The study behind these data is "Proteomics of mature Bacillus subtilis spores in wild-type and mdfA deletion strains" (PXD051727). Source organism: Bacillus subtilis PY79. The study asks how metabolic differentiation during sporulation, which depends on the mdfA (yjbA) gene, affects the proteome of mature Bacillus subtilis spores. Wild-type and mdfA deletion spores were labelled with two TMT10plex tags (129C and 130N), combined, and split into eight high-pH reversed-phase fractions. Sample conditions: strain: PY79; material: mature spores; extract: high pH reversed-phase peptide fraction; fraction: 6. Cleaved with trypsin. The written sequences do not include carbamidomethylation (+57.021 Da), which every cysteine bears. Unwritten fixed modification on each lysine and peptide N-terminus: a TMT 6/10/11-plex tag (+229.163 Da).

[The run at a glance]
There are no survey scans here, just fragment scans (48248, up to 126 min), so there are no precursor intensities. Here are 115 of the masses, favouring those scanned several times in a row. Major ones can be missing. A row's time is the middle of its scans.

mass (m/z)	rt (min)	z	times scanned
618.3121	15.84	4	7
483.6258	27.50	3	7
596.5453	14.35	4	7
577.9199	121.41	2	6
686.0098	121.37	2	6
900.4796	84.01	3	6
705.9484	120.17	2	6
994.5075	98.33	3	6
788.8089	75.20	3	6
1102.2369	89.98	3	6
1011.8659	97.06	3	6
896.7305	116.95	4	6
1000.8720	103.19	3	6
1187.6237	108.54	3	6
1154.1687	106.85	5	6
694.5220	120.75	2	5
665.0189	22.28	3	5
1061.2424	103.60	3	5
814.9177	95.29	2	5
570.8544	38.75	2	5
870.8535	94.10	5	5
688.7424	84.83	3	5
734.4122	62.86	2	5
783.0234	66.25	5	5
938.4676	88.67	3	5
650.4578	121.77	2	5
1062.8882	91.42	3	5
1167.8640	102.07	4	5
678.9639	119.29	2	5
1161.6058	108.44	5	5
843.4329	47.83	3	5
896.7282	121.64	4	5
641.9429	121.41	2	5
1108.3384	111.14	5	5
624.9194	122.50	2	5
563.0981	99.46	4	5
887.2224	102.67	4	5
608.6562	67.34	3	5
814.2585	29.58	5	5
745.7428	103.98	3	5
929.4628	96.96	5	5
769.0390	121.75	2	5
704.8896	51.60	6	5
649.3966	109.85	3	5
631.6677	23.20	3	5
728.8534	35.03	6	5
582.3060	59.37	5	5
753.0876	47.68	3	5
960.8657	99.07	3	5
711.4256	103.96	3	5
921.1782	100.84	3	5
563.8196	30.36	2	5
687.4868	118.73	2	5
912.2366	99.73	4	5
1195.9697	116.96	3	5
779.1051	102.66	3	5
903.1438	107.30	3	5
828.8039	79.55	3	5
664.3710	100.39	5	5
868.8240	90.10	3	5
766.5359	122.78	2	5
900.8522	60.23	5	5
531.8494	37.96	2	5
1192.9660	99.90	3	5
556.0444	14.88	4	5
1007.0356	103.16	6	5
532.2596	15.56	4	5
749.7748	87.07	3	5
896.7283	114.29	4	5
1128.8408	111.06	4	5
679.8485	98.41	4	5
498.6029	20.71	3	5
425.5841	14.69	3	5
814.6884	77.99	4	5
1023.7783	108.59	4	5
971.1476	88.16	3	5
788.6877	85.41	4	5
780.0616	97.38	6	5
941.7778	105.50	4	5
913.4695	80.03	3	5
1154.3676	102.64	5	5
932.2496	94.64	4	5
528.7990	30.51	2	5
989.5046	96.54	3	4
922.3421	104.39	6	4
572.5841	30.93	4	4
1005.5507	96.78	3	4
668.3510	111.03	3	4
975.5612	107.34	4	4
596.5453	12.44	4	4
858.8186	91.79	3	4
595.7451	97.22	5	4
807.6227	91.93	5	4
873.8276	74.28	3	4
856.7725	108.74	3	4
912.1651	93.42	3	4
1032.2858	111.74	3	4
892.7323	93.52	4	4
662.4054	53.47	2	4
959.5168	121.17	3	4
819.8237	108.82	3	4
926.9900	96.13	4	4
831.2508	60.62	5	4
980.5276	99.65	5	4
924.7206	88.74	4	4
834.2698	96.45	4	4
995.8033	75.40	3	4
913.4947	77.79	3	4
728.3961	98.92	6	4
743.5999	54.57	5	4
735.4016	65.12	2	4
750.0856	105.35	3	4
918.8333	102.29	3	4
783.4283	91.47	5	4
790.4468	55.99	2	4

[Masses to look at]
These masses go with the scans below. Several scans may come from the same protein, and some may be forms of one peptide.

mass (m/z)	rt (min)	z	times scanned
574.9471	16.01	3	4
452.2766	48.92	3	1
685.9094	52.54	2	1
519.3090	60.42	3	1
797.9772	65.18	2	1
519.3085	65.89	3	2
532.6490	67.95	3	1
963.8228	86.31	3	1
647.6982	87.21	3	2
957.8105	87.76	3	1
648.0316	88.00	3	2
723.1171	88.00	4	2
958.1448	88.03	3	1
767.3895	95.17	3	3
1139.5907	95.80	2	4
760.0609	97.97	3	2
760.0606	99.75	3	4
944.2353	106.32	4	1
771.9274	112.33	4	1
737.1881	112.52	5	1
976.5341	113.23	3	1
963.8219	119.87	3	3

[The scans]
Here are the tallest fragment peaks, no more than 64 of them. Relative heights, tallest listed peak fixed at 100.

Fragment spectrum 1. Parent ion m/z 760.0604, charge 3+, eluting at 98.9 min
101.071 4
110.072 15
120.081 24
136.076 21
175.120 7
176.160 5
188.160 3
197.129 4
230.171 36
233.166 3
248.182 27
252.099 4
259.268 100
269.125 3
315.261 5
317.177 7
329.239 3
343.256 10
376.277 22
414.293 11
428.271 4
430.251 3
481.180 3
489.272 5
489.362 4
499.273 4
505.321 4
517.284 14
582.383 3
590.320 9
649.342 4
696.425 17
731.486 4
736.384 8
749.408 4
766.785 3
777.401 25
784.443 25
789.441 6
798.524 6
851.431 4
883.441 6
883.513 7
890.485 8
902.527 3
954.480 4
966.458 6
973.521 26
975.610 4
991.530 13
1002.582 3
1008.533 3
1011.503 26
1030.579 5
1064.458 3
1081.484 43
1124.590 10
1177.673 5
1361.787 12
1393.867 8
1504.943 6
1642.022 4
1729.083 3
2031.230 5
What each peak is: tag ion = 230.171, y9 = 1011.503, b7-H2O = 973.521, b5 = 777.401, imm. F = 120.081, imm. Y = 136.076, b3 = 517.284, b7 = 991.530, y10 = 1124.590, b6 = 890.485, y1 = 175.120, y7 = 883.441, a5 = 749.408, imm. Q = 101.071, b3-H2O = 499.273, y8 = 954.480, y5 = 649.342, b2 = 430.251
Candidate: EASPYLTYLGAFSFQAQR, 0.99
Protein: Cortical fragment-lytic enzyme (sleL, P37531)

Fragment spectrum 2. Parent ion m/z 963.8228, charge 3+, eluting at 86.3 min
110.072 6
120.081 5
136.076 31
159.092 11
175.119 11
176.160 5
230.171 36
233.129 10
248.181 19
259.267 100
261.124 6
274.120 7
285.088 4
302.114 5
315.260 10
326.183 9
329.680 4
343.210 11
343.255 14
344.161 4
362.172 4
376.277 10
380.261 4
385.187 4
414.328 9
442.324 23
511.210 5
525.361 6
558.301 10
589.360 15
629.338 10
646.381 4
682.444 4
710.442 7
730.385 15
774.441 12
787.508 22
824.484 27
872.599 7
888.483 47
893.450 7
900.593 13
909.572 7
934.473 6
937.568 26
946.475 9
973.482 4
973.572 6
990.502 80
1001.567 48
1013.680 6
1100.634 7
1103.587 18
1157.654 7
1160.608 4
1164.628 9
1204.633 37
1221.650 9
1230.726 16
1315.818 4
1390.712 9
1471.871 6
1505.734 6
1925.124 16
What each peak is: y10 = 990.502, b7 = 1001.567, b6 = 888.483, y12 = 1204.633, tag ion = 230.171, imm. Y = 136.076, b6-CH4SO = 824.484, b7-CH4SO = 937.568, b2 = 442.324, y11 = 1103.587, b3 = 589.360, y8 = 730.385, b1 = 343.255, b5 = 774.441, y1 = 175.119, imm. W = 159.092, y3 = 343.210, int(PY-CO) = 233.129, a1 = 315.260, y7 = 629.338, y6 = 558.301, y3-NH3 = 326.183, y13 = 1390.712, b9 = 1221.650, b8 = 1164.628, a2 = 414.328, y9 = 893.450, b8-CH4SO = 1100.634, b5-CH4SO = 710.442, b9-CH4SO = 1157.654, int(DW-CO) = 274.120, y14 = 1505.734, a7 = 973.572, int(PY) = 261.124, b3-CH4SO = 525.361, int(DW) = 302.114, y10-NH3 = 973.482, b4 = 646.381, int(PYT) = 362.172, int(PYT-H2O) = 344.161
Candidate: IVM(+15.99)GQNLYGYDWTLPYTAGGTPAR, 0.99
Protein: Cortical fragment-lytic enzyme (sleL, P37531)

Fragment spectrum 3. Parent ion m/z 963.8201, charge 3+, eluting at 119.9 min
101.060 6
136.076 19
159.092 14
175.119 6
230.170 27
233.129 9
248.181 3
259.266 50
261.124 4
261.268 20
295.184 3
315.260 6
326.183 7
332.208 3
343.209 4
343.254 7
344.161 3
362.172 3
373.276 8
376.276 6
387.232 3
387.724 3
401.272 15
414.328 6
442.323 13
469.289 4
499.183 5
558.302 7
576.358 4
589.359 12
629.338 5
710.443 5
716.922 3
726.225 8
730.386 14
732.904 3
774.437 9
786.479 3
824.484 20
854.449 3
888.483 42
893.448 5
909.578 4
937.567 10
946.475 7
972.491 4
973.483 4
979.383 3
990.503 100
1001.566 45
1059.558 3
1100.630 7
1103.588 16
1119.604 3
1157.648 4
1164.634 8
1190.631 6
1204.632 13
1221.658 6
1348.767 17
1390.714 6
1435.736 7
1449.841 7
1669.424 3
The same precursor as scan 2, but 34 min later. Shared peaks include that scan's y6, y7, y8, y9, y10, y11, y12 and y13.
What each peak is: y10 = 990.503, b7 = 1001.566, b6 = 888.483, tag ion = 230.170, b6-CH4SO = 824.484, imm. Y = 136.076, y11 = 1103.588, imm. W = 159.092, y8 = 730.386, y12 = 1204.632, b2 = 442.323, b3 = 589.359, b7-CH4SO = 937.567, int(PY-CO) = 233.129, b5 = 774.437, b8 = 1164.634, b8-CH4SO = 1100.630, y3-NH3 = 326.183, y6 = 558.302, b11-CH4SO = 1435.736, b1 = 343.254, b9 = 1221.658, a1 = 315.260, y1 = 175.119, a2 = 414.328, y13 = 1390.714, y9 = 893.448, y7 = 629.338, b5-CH4SO = 710.443, int(YGYD) = 499.183, y3 = 343.209, int(PY) = 261.124, y10-NH3 = 973.483, y10-H2O = 972.491, b9-CH4SO = 1157.648, int(PYT) = 362.172, int(PYT-H2O) = 344.161
Candidate: IVM(+15.99)GQNLYGYDWTLPYTAGGTPAR, 0.99
Protein: Cortical fragment-lytic enzyme (sleL, P37531)

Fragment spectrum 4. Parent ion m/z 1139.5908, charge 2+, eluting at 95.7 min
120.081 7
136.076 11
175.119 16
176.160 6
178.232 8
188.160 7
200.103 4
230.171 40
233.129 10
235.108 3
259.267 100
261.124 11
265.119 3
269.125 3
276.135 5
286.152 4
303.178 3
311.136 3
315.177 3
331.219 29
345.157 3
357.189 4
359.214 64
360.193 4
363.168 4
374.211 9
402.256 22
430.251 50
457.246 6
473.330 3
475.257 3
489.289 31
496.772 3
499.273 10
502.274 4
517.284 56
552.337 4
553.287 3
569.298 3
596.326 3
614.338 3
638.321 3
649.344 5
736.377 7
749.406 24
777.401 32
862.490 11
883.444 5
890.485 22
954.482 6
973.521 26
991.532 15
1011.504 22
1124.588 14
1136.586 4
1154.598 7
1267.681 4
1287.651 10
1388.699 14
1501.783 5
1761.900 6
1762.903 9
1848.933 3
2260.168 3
The same neutral mass as scan 1, at another charge, but 3 min earlier. Shared peaks include that scan's b6, b7, y1, y5, y7, y8, y9 and y10.
What each peak is: b1 = 359.214, b3 = 517.284, b2 = 430.251, tag ion = 230.171, b5 = 777.401, a3 = 489.289, a1 = 331.219, b7-H2O = 973.521, a5 = 749.406, a2 = 402.256, b6 = 890.485, y9 = 1011.504, y1 = 175.119, b7 = 991.532, y10 = 1124.588, y12 = 1388.699, int(PY) = 261.124, imm. Y = 136.076, a6 = 862.490, int(PY-CO) = 233.129, y11 = 1287.651, b3-H2O = 499.273, y15 isotope = 1762.903, y3 = 374.211, imm. F = 120.081, b8 = 1154.598, y6 = 736.377, y15 = 1761.900, y8 = 954.482, int(FQ) = 276.135, y7 = 883.444, y13 = 1501.783, y5 = 649.344, b8-H2O = 1136.586, b9 = 1267.681, int(QA) = 200.103, y2-NH3 = 286.152, y4 = 502.274, int(SFQ) = 363.168, y3-NH3 = 357.189, int(PYLTY) = 638.321, int(PYLT) = 475.257, y2 = 303.178, b4-H2O = 596.326, y16 = 1848.933, int(SFQ-H2O) = 345.157, int(FS) = 235.108, int(TY) = 265.119, b4 = 614.338
Candidate: EASPYLTYLGAFSFQAQR, 0.99
Protein: Cortical fragment-lytic enzyme (sleL, P37531)

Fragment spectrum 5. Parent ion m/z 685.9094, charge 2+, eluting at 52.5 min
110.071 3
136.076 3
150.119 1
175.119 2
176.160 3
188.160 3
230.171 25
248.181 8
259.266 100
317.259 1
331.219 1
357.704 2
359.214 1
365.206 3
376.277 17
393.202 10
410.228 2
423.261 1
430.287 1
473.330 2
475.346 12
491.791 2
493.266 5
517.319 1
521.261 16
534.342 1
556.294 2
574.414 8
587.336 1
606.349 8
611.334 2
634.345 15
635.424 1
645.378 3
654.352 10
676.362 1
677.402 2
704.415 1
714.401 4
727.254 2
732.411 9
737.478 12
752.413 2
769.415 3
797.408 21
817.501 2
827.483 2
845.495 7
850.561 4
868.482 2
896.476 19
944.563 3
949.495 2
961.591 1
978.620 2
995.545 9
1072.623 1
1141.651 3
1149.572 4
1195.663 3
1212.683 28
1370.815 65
What each peak is: precursor = 1370.815, tag ion = 230.171, b4 = 797.408, b5 = 896.476, y1 = 376.277, b2 = 521.261, b3 = 634.345, y4 = 737.478, y2 = 475.346, b1 = 393.202, b6 = 995.545, y3 = 574.414, a3 = 606.349, a2 = 493.266, y5 = 850.561, a4 = 769.415, a1 = 365.206, imm. Y = 136.076, y6 = 978.620, a5 = 868.482, precursor-NH3^2+ = 677.402, y6-NH3 = 961.591
Candidate: M(+31.99)QIYVVK, 0.90
Protein: Cortical fragment-lytic enzyme (sleL, P37531)

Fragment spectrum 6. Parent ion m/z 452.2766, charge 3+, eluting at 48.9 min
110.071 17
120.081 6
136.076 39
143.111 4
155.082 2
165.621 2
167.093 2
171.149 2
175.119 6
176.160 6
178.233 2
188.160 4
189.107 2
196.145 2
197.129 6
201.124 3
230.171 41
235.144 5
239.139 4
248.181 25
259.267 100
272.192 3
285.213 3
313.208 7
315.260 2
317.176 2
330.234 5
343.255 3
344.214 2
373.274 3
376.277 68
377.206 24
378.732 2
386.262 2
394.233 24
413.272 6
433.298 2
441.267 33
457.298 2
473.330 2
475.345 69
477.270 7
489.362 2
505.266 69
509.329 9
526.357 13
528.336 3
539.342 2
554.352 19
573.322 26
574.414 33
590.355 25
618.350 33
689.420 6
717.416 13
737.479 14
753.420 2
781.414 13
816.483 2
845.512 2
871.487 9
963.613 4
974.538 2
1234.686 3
Compared with scan 5, the neutral mass is about 16.00 Da lighter. Shared peaks include scan 5's y1, y2, y3 and y4. Moved by the same mass: that scan's b1 to 377.206, b2 to 505.266, b3 to 618.350, b4 to 781.414.
What each peak is: y2 = 475.345, b2 = 505.266, y1 = 376.277, tag ion = 230.171, imm. Y = 136.076, b2-CH4SO = 441.267, y3 = 574.414, b3 = 618.350, a3 = 590.355, b1 = 377.206, b3-CH4SO = 554.352, y4 = 737.479, b4 = 781.414, b4-CH4SO = 717.416, a2 = 477.270, a4 = 753.420, b5-CH4SO = 816.483
Candidate: M(+15.99)QIYVVK, 0.99
Protein: Cortical fragment-lytic enzyme (sleL, P37531)

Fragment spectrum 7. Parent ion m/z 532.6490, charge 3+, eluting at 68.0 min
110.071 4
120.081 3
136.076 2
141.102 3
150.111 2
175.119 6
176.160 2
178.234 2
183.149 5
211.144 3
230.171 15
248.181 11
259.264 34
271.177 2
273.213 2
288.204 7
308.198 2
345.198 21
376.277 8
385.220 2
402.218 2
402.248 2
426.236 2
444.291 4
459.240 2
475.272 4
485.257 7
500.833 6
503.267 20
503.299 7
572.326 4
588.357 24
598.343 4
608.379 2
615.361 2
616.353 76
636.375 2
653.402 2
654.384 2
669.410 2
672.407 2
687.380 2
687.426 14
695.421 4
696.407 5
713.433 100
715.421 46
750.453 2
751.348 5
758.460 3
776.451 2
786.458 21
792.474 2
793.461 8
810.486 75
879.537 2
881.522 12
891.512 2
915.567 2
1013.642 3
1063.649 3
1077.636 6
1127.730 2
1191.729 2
What each peak is: y6 = 713.433, b4 = 616.353, y7 = 810.486, b5 = 715.421, a4 = 588.357, b1 = 345.198, b6 = 786.458, b3 = 503.267, tag ion = 230.171, a5 = 687.426, y8 = 881.522, y7-NH3 = 793.461, y2 = 288.204, y4 = 503.299, b3-H2O = 485.257, y1 = 175.119, y6-NH3 = 696.407, int(PL-CO) = 183.149, a3 = 475.272, y6-H2O = 695.421, b4-H2O = 598.343, a6 = 758.460, int(PL) = 211.144, y3 = 402.248, y7-H2O = 792.474, b2 = 402.218, y2-NH3 = 271.177, int(PLTN) = 426.236, y3-NH3 = 385.220, int(PPLTNL) = 636.375, int(PPL) = 308.198
Candidate: N(+0.98)GTLVAPPLTNLR, 0.99
Protein: Cortical fragment-lytic enzyme (sleL, P37531)

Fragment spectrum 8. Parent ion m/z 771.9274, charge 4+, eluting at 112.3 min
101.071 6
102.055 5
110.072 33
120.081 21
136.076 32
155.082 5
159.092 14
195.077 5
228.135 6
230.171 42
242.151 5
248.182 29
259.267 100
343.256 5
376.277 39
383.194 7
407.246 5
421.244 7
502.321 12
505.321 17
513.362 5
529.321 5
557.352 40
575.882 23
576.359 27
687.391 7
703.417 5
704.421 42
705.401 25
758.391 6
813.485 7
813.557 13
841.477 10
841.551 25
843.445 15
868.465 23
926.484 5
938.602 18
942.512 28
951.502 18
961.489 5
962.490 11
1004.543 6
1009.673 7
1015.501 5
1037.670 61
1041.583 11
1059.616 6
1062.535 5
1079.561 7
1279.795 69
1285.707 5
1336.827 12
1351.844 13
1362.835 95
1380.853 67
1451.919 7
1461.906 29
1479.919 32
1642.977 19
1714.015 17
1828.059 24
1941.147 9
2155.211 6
What each peak is: b11-H2O = 1362.835, b10 = 1279.795, b11 = 1380.853, b8 = 1037.670, tag ion = 230.171, y1 = 376.277, b12 = 1479.919, imm. Y = 136.076, b12-H2O = 1461.906, y3 = 576.359, y4 = 705.401, b6 = 841.551, b15 = 1828.059, y5 = 868.465, b9^2+ = 575.882, b13 = 1642.977, y6-CH4SO = 951.502, b7 = 938.602, y2 = 505.321, b14 = 1714.015, a6 = 813.557, b16 = 1941.147, y4-H2O = 687.391, a12 = 1451.919, y7-CH4SO = 1079.561, a8 = 1009.673, b13-NH3^2+ = 813.485, int(NL) = 228.135, imm. Q = 101.071, y6 = 1015.501, int(LQ) = 242.151, imm. E = 102.055
Candidate: RLSLAAPVLETVYANLQM(+15.99)YEAEK at M+1, 0.98
Protein: Uncharacterized oxidoreductase YkpB (ykpB, O31717)

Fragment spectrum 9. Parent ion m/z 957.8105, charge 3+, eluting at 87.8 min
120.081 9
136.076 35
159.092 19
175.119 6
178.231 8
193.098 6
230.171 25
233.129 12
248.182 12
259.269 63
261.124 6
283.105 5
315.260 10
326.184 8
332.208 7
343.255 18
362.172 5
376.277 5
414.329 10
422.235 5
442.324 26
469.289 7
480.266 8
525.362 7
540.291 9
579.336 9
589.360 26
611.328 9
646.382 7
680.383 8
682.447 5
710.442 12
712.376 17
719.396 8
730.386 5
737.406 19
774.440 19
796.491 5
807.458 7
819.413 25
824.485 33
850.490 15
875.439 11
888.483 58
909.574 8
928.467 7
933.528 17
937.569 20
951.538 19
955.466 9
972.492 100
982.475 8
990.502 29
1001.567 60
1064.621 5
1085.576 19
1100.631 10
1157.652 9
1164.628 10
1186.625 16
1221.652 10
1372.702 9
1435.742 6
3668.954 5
What each peak is: none
Candidate: unidentified

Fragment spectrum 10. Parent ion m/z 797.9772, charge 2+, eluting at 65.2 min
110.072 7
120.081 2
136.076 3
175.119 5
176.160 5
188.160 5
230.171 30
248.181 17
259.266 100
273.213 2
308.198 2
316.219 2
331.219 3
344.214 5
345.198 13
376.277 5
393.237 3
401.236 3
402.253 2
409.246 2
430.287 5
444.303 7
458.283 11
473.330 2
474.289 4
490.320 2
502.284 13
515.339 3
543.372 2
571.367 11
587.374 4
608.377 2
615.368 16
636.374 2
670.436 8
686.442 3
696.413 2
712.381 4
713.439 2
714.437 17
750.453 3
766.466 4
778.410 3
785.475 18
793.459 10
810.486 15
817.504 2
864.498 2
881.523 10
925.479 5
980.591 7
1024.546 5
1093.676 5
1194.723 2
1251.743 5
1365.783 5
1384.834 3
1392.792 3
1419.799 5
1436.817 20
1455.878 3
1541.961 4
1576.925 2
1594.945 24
Relative to scan 7, this peptide measures about 0.99 Da lighter. Recurring here: scan 7's y1, y6, y7 and y8. Moved by the same mass: that scan's b1 to 344.214, b2 to 401.236, b3 to 502.284, b4 to 615.368, b5 to 714.437.
What each peak is: tag ion = 230.171, precursor = 1594.945, b6 = 785.475, b5 = 714.437, b4 = 615.368, y7 = 810.486, b3 = 502.284, y7-NH3 = 793.459, y8 = 881.523, y9 = 980.591, y1 = 175.119, y12 = 1251.743, y10 = 1093.676, b1 = 344.214, a3 = 474.289, a4 = 587.374, a5 = 686.442, b2 = 401.236, y11 = 1194.723, int(PPL) = 308.198, a1 = 316.219, y6 = 713.439, int(PPLTNL) = 636.374, int(PPLT) = 409.246
Candidate: NGTLVAPPLTNLR, 0.99
Protein: Cortical fragment-lytic enzyme (sleL, P37531)

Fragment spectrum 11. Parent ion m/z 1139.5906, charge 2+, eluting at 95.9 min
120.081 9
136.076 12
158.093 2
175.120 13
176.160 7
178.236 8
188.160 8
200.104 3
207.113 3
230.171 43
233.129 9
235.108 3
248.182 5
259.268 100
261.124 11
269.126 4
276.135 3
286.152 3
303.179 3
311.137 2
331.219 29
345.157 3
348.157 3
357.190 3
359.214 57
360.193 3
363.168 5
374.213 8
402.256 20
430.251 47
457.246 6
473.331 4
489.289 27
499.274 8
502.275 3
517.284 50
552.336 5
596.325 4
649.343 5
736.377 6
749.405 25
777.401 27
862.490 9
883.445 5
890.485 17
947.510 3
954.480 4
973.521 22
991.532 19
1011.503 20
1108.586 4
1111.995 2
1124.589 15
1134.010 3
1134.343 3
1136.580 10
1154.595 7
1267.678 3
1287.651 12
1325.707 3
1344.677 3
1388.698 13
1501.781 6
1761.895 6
The same precursor as scan 4 and at about the same time. Recurring here: scan 4's y7, y8, y9, y10, y11, y12, y13 and y15.
What each peak is: b1 = 359.214, b3 = 517.284, b2 = 430.251, tag ion = 230.171, a1 = 331.219, b5 = 777.401, a3 = 489.289, a5 = 749.405, b7-H2O = 973.521, y9 = 1011.503, a2 = 402.256, b7 = 991.532, b6 = 890.485, y10 = 1124.589, y1 = 175.120, y12 = 1388.698, y11 = 1287.651, imm. Y = 136.076, int(PY) = 261.124, b8-H2O = 1136.580, a6 = 862.490, imm. F = 120.081, int(PY-CO) = 233.129, y3 = 374.213, b3-H2O = 499.274, b8 = 1154.595, y6 = 736.377, y15 = 1761.895, y13 = 1501.781, y7 = 883.445, y5 = 649.343, int(SFQ) = 363.168, y8 = 954.480, b4-H2O = 596.325, y2-NH3 = 286.152, int(FQ) = 276.135, y3-NH3 = 357.190, y4 = 502.275, b9 = 1267.678, int(SFQ-H2O) = 345.157, y2 = 303.179, int(FS-CO) = 207.113, int(SPY) = 348.157, int(FS) = 235.108, int(QA) = 200.104, y1-NH3 = 158.093
Candidate: EASPYLTYLGAFSFQAQR, 0.99
Protein: Cortical fragment-lytic enzyme (sleL, P37531)

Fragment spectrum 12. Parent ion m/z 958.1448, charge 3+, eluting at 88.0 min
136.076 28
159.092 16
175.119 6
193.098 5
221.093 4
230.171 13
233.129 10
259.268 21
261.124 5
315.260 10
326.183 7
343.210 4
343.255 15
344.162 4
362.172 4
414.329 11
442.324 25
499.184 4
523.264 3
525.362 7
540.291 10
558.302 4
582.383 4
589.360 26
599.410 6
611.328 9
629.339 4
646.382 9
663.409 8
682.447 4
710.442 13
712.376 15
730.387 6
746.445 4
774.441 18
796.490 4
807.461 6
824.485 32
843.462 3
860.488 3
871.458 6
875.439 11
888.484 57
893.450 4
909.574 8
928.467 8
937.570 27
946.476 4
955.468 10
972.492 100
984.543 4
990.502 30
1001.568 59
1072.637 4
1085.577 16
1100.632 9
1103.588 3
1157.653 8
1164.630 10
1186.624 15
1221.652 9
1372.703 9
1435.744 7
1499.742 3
What each peak is: none
Candidate: unknown

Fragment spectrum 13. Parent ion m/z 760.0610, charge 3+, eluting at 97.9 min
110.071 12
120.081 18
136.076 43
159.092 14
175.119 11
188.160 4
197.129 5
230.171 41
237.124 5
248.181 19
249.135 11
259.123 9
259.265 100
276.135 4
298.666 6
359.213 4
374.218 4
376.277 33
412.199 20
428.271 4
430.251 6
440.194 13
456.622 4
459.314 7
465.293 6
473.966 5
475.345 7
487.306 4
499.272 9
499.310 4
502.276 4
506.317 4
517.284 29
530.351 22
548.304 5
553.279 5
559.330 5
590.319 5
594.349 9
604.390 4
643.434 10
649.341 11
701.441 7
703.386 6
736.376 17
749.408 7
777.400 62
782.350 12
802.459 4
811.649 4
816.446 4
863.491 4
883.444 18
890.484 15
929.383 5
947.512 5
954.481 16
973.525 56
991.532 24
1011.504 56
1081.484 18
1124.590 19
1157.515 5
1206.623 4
Same precursor as scan 1. Recurring here: that scan's b6, b7, y1, y5, y7, y8, y9 and y10.
What each peak is: b5 = 777.400, b7-H2O = 973.525, y9 = 1011.504, imm. Y = 136.076, tag ion = 230.171, b3 = 517.284, b7 = 991.532, y10 = 1124.590, imm. F = 120.081, y7 = 883.444, y6 = 736.376, y8 = 954.481, b6 = 890.484, y1 = 175.119, y5 = 649.341, b3-H2O = 499.272, a5 = 749.408, b2 = 430.251, b1 = 359.213, y4 = 502.276, int(FQ) = 276.135, y3 = 374.218
Candidate: EASPYLTYLGAFSFQAQR, 0.99
Protein: Cortical fragment-lytic enzyme (sleL, P37531)

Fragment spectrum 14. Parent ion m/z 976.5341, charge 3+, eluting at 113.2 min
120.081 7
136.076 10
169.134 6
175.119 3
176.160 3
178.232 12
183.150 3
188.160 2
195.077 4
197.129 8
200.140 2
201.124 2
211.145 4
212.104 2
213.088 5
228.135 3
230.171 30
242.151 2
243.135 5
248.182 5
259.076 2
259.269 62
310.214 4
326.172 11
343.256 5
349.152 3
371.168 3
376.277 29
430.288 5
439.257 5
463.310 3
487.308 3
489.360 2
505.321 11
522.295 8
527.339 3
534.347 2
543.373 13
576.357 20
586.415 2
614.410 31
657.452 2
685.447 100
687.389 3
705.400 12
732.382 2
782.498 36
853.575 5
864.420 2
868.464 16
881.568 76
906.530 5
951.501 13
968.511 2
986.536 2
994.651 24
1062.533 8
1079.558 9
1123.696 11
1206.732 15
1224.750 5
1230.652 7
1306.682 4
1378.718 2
What each peak is: b5 = 685.447, b7 = 881.568, b6 = 782.498, b4 = 614.410, tag ion = 230.171, y1 = 376.277, b8 = 994.651, y3 = 576.357, y5 = 868.464, b10-H2O = 1206.732, b3 = 543.373, y6-CH4SO = 951.501, y4 = 705.400, y2 = 505.321, b9 = 1123.696, imm. Y = 136.076, y7-CH4SO = 1079.558, int(PV) = 197.129, int(PV-CO) = 169.134, b2 = 430.288, a7 = 853.575, b10 = 1224.750, b1 = 343.256, int(LE) = 243.135, int(PVLE) = 439.257, y9-CH4SO = 1306.682, int(PVL) = 310.214, int(NL) = 228.135, y2-H2O = 487.308, int(YAN) = 349.152, y4-H2O = 687.389, int(NL-CO) = 200.140, a4 = 586.415, int(LQ) = 242.151, a5 = 657.452, int(SL) = 201.124
Candidate: LSLAAPVLETVYANLQM(+15.99)YEAEK, 0.99
Protein: Uncharacterized oxidoreductase YkpB (ykpB, O31717)

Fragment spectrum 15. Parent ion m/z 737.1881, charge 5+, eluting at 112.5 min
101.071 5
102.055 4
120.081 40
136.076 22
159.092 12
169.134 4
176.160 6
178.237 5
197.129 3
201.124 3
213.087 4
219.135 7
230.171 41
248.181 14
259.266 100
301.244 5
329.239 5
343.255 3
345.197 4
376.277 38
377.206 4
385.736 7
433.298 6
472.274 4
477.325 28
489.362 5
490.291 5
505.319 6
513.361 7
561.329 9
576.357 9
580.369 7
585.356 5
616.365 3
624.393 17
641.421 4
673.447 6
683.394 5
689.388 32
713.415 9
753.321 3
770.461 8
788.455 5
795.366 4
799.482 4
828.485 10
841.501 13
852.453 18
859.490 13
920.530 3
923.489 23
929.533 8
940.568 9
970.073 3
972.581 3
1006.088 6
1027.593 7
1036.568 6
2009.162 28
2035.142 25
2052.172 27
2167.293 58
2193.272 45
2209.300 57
What each peak is: none
Candidate: unidentified

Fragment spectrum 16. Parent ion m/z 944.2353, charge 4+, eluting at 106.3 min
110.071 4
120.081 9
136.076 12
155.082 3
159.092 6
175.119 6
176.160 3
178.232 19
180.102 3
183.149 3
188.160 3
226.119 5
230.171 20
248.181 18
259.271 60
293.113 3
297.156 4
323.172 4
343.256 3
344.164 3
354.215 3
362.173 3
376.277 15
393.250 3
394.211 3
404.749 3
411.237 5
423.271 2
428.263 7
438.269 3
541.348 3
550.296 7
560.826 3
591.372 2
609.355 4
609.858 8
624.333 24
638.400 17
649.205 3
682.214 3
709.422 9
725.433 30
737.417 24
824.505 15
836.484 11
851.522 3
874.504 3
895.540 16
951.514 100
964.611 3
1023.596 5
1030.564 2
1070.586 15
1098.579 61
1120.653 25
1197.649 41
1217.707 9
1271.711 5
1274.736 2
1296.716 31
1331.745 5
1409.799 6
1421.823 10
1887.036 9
What each peak is: b7 = 951.514, b8 = 1098.579, b9 = 1197.649, b10 = 1296.716, y7 = 725.433, y11 = 1120.653, b5 = 737.417, b4 = 624.333, tag ion = 230.171, y6 = 638.400, y9 = 895.540, a8 = 1070.586, y8 = 824.505, imm. Y = 136.076, b6 = 836.484, a5 = 709.422, y12 = 1217.707, imm. F = 120.081, y4 = 428.263, y1 = 175.119, b11 = 1409.799, imm. W = 159.092, int(PQ) = 226.119, y14 = 1331.745, y10 = 1023.596, y4-NH3 = 411.237, imm. H = 110.071, y12^2+ = 609.355, int(PQA) = 297.156, int(PPQ) = 323.172, b2 = 438.269, y11^2+ = 560.826, int(GP) = 155.082, y5 = 541.348, int(PPQA) = 394.211, int(YE) = 293.113, y3-NH3 = 354.215, int(VDF) = 362.173, y13 = 1274.736
Candidate: AHGEIVDFVVLM(+15.99)TYEWGYSGGPPQAVSPIGPVR, 0.99
Protein: Cortical fragment-lytic enzyme (sleL, P37531)

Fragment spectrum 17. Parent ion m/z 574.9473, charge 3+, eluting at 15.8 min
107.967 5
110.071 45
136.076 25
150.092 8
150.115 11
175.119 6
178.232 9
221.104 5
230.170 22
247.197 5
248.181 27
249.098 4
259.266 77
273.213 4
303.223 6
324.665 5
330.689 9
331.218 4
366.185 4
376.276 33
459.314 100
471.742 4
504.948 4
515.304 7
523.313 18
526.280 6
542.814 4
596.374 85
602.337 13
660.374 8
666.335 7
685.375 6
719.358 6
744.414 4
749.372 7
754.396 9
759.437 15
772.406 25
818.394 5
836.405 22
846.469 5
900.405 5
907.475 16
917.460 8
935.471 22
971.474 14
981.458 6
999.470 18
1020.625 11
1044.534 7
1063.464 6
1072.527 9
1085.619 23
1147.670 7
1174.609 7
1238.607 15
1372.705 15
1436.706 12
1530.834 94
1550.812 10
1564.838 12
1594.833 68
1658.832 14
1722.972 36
What each peak is: y2-CH4SO = 459.314, y3-CH4SO = 596.374, imm. H = 110.071, y1 = 376.276, imm. Y = 136.076, tag ion = 230.170, y2 = 523.313, y4-CH4SO = 759.437, y3^2+ = 330.689, y3 = 660.374, a1 = 303.223, b7 = 1063.464, y5-CH4SO = 846.469, b6 = 900.405, b1 = 331.218
Candidate: TM(+31.99)TSMSYHM(+15.99)K, 0.25 / TMTSM(+31.99)SYHM(+15.99)K, 0.15
Positional isomers that this scan does not fully resolve.
Protein: Uncharacterized oxidoreductase YkpB (ykpB, O31717), if the peptide is right

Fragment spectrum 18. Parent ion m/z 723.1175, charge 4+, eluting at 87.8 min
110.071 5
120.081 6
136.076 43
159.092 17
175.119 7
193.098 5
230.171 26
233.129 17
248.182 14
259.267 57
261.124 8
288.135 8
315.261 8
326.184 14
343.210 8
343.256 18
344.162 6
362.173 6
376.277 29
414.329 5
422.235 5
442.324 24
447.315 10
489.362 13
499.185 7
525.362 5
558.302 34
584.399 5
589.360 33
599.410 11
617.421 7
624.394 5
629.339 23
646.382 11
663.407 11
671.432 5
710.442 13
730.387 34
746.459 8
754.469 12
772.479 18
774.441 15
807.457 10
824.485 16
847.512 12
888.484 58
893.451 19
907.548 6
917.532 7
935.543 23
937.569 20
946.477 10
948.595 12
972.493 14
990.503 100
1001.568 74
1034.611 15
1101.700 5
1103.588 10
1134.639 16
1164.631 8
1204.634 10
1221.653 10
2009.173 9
Same neutral mass as scan 3, in a different charge state, but 32 min earlier. Recurring here: that scan's y3, y6, y7, y8, y9, y10, y11 and y12.
What each peak is: y10 = 990.503, b7 = 1001.568, b6 = 888.484, imm. Y = 136.076, y8 = 730.387, y6 = 558.302, b3 = 589.360, tag ion = 230.171, b2 = 442.324, y7 = 629.339, b7-CH4SO = 937.569, y9 = 893.451, b1 = 343.256, int(PY-CO) = 233.129, imm. W = 159.092, b6-CH4SO = 824.485, b5 = 774.441, y3-NH3 = 326.184, y10-H2O = 972.493, b5-CH4SO = 710.442, b4 = 646.382, y12 = 1204.634, y11 = 1103.588, b9 = 1221.653, b8 = 1164.631, a1 = 315.261, int(PY) = 261.124, int(WT) = 288.135, y3 = 343.210, int(YGYD) = 499.185, y1 = 175.119, int(PYT) = 362.173, int(PYT-H2O) = 344.162, b3-CH4SO = 525.362, a2 = 414.329
Candidate: IVM(+15.99)GQNLYGYDWTLPYTAGGTPAR, 0.99
Protein: Cortical fragment-lytic enzyme (sleL, P37531)

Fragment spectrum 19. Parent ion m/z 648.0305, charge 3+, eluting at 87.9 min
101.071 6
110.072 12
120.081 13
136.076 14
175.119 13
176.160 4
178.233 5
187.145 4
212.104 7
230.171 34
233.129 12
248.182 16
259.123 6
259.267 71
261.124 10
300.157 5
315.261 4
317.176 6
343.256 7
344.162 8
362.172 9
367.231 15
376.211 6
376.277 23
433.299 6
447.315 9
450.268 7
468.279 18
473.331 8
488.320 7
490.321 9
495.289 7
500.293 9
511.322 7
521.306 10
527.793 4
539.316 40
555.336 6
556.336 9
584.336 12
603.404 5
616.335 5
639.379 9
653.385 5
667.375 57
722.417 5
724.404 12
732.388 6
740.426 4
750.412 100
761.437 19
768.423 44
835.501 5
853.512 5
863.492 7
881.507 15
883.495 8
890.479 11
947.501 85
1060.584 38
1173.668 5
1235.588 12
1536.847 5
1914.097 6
What each peak is: b5-H2O = 750.412, y8 = 947.501, b4 = 667.375, b5 = 768.423, b3 = 539.316, y9 = 1060.584, tag ion = 230.171, y6 = 761.437, b2 = 468.279, b6 = 881.507, b1 = 367.231, y1 = 175.119, imm. H = 110.072, y7 = 890.479, b3-H2O = 521.306, a4 = 639.379, a3 = 511.322, b6-H2O = 863.492, b2-H2O = 450.268, y4 = 488.320, imm. Q = 101.071, int(IGE) = 300.157, y10 = 1173.668, a6 = 853.512, a5 = 740.426
Candidate: HTAQTLIGEICTVLR at M+1, 0.99
Protein: Uncharacterized oxidoreductase YkpB (ykpB, O31717)

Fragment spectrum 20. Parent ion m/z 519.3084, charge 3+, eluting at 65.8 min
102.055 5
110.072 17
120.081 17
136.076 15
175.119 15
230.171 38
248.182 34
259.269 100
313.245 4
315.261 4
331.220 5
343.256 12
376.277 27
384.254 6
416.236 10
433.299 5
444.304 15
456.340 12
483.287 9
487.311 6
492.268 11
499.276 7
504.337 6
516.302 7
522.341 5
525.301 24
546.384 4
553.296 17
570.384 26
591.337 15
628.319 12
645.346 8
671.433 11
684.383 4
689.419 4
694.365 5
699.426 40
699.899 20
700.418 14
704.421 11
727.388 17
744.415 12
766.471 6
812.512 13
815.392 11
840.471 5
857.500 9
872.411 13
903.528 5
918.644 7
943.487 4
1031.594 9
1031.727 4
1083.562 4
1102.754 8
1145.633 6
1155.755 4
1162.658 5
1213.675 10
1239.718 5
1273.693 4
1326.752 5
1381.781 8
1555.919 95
What each peak is: precursor = 1555.919, b4 = 699.426, tag ion = 230.171, b3 = 570.384, y6-NH3 = 727.388, y1 = 175.119, b5 = 812.512, y6 = 744.415, b1 = 343.256, y5-NH3 = 628.319, b2 = 456.340, a4 = 671.433, y10 = 1213.675, y7 = 857.500, y5 = 645.346, y4 = 516.302, y4-NH3 = 499.276, y2 = 331.220, imm. E = 102.055, y7-NH3 = 840.471, a1 = 315.261, y9-NH3 = 1083.562
Candidate: LLNEIVENARR, 0.99
Protein: Cortical fragment-lytic enzyme (sleL, P37531)

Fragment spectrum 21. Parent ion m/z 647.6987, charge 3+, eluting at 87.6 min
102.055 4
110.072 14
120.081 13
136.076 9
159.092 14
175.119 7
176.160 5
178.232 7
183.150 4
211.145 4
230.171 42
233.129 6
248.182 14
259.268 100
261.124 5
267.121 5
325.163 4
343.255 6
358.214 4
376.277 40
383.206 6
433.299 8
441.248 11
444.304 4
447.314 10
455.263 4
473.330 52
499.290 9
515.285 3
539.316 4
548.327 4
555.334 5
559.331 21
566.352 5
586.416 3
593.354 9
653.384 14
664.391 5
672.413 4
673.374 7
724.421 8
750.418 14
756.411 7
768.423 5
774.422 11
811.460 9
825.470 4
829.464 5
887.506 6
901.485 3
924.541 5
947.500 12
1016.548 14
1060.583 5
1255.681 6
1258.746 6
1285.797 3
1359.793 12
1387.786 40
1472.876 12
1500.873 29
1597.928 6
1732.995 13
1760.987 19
What each peak is: tag ion = 230.171, imm. H = 110.072, b7 = 1016.548, imm. F = 120.081, b5 = 774.422, y5 = 593.354, y7 = 811.460, b5-H2O = 756.411, b4 = 673.374, y1 = 175.119, b1 = 343.255, b6 = 887.506, y8 = 924.541, y6 = 664.391, imm. E = 102.055
Candidate: ISNETLEIFAPLAHR at M+1, 0.90
Protein: GTP pyrophosphokinase (relA, O54408)

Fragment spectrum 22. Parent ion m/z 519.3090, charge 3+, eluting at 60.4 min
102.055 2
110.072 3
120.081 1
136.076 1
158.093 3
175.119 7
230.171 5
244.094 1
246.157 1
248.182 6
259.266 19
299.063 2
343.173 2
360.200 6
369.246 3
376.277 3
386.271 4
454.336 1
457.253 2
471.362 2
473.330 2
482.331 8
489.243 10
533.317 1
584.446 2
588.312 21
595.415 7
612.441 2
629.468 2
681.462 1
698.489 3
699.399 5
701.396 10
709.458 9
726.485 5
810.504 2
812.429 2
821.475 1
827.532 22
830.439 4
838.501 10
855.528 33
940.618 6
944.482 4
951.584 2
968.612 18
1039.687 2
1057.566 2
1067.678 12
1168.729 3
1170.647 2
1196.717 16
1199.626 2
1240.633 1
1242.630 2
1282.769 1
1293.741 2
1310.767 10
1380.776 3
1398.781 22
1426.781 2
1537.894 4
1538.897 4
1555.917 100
What each peak is: precursor = 1555.917, b5 = 855.528, a5 = 827.532, y5 = 588.312, b6 = 968.612, b8 = 1196.717, b7 = 1067.678, b5-NH3 = 838.501, b9 = 1310.767, y4 = 489.243, y6 = 701.396, b4-NH3 = 709.458, b2-NH3 = 482.331, y1 = 175.119, b3-NH3 = 595.415, a6 = 940.618, y3 = 360.200, b4 = 726.485, tag ion = 230.171, y7 = 830.439, y8 = 944.482, b1 = 386.271, a4 = 698.489, y1-NH3 = 158.093, a8 = 1168.729, a7 = 1039.687, y9 = 1057.566, imm. E = 102.055, b3 = 612.441, a3 = 584.446, y10 = 1170.647, b6-NH3 = 951.584, y3-NH3 = 343.173, a2 = 471.362, b9-NH3 = 1293.741, y7-H2O = 812.429, a9 = 1282.769, int(NE) = 244.094, y2 = 246.157
Candidate: RLLNEIVENAR, 0.99
Protein: Cortical fragment-lytic enzyme (sleL, P37531)

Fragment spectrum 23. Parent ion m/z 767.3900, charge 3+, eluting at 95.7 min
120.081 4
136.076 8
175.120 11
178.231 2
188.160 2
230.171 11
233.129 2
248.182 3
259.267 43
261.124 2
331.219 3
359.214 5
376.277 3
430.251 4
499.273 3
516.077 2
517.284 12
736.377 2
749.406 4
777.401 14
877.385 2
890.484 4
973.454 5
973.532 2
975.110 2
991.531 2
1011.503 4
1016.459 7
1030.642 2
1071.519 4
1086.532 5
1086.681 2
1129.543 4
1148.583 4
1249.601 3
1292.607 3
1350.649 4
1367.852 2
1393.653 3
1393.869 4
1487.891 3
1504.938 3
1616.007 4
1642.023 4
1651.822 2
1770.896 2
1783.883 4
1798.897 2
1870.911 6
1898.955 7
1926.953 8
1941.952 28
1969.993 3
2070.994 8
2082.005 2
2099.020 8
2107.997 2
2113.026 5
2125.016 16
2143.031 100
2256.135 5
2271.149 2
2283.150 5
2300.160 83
What each peak is: none
Candidate: unassigned

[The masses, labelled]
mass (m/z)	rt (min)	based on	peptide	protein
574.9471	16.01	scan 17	TM(+31.99)TSMSYHM(+15.99)K (only a guess)	ykpB, if the peptide is right
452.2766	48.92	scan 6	M(+15.99)QIYVVK	sleL
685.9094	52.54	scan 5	M(+31.99)QIYVVK	sleL
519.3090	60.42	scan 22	RLLNEIVENAR	sleL
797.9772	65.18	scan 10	NGTLVAPPLTNLR	sleL
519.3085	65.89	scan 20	LLNEIVENARR	sleL
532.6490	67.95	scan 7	N(+0.98)GTLVAPPLTNLR	sleL
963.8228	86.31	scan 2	IVM(+15.99)GQNLYGYDWTLPYTAGGTPAR	sleL
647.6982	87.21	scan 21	ISNETLEIFAPLAHR at M+1	relA
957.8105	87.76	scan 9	unknown	-
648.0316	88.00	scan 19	HTAQTLIGEICTVLR at M+1	ykpB
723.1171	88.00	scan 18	IVM(+15.99)GQNLYGYDWTLPYTAGGTPAR	sleL
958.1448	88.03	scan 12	unknown	-
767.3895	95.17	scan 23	unknown	-
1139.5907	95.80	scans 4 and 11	EASPYLTYLGAFSFQAQR	sleL
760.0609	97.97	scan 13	EASPYLTYLGAFSFQAQR	sleL
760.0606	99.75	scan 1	EASPYLTYLGAFSFQAQR	sleL
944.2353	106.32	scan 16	AHGEIVDFVVLM(+15.99)TYEWGYSGGPPQAVSPIGPVR	sleL
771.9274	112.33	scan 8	RLSLAAPVLETVYANLQM(+15.99)YEAEK at M+1	ykpB
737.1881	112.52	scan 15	unknown	-
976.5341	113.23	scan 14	LSLAAPVLETVYANLQM(+15.99)YEAEK	ykpB
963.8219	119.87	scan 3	IVM(+15.99)GQNLYGYDWTLPYTAGGTPAR	sleL

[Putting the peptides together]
- Scans 1, 2, 3, 4, 5, 6, 7, 10, 11, 13, 16, 18, 20 and 22: 7 peptides of Cortical fragment-lytic enzyme (sleL, P37531). These scans cover residues 1-7, 126-156, 195-206, 269-301 and 316-339 of its 431 residues.
- Scans 8, 14 and 19: 3 peptides of Uncharacterized oxidoreductase YkpB (ykpB, O31717). These scans cover residues 213-227 and 281-303 of its 303 residues. Scan 17 may belong here too.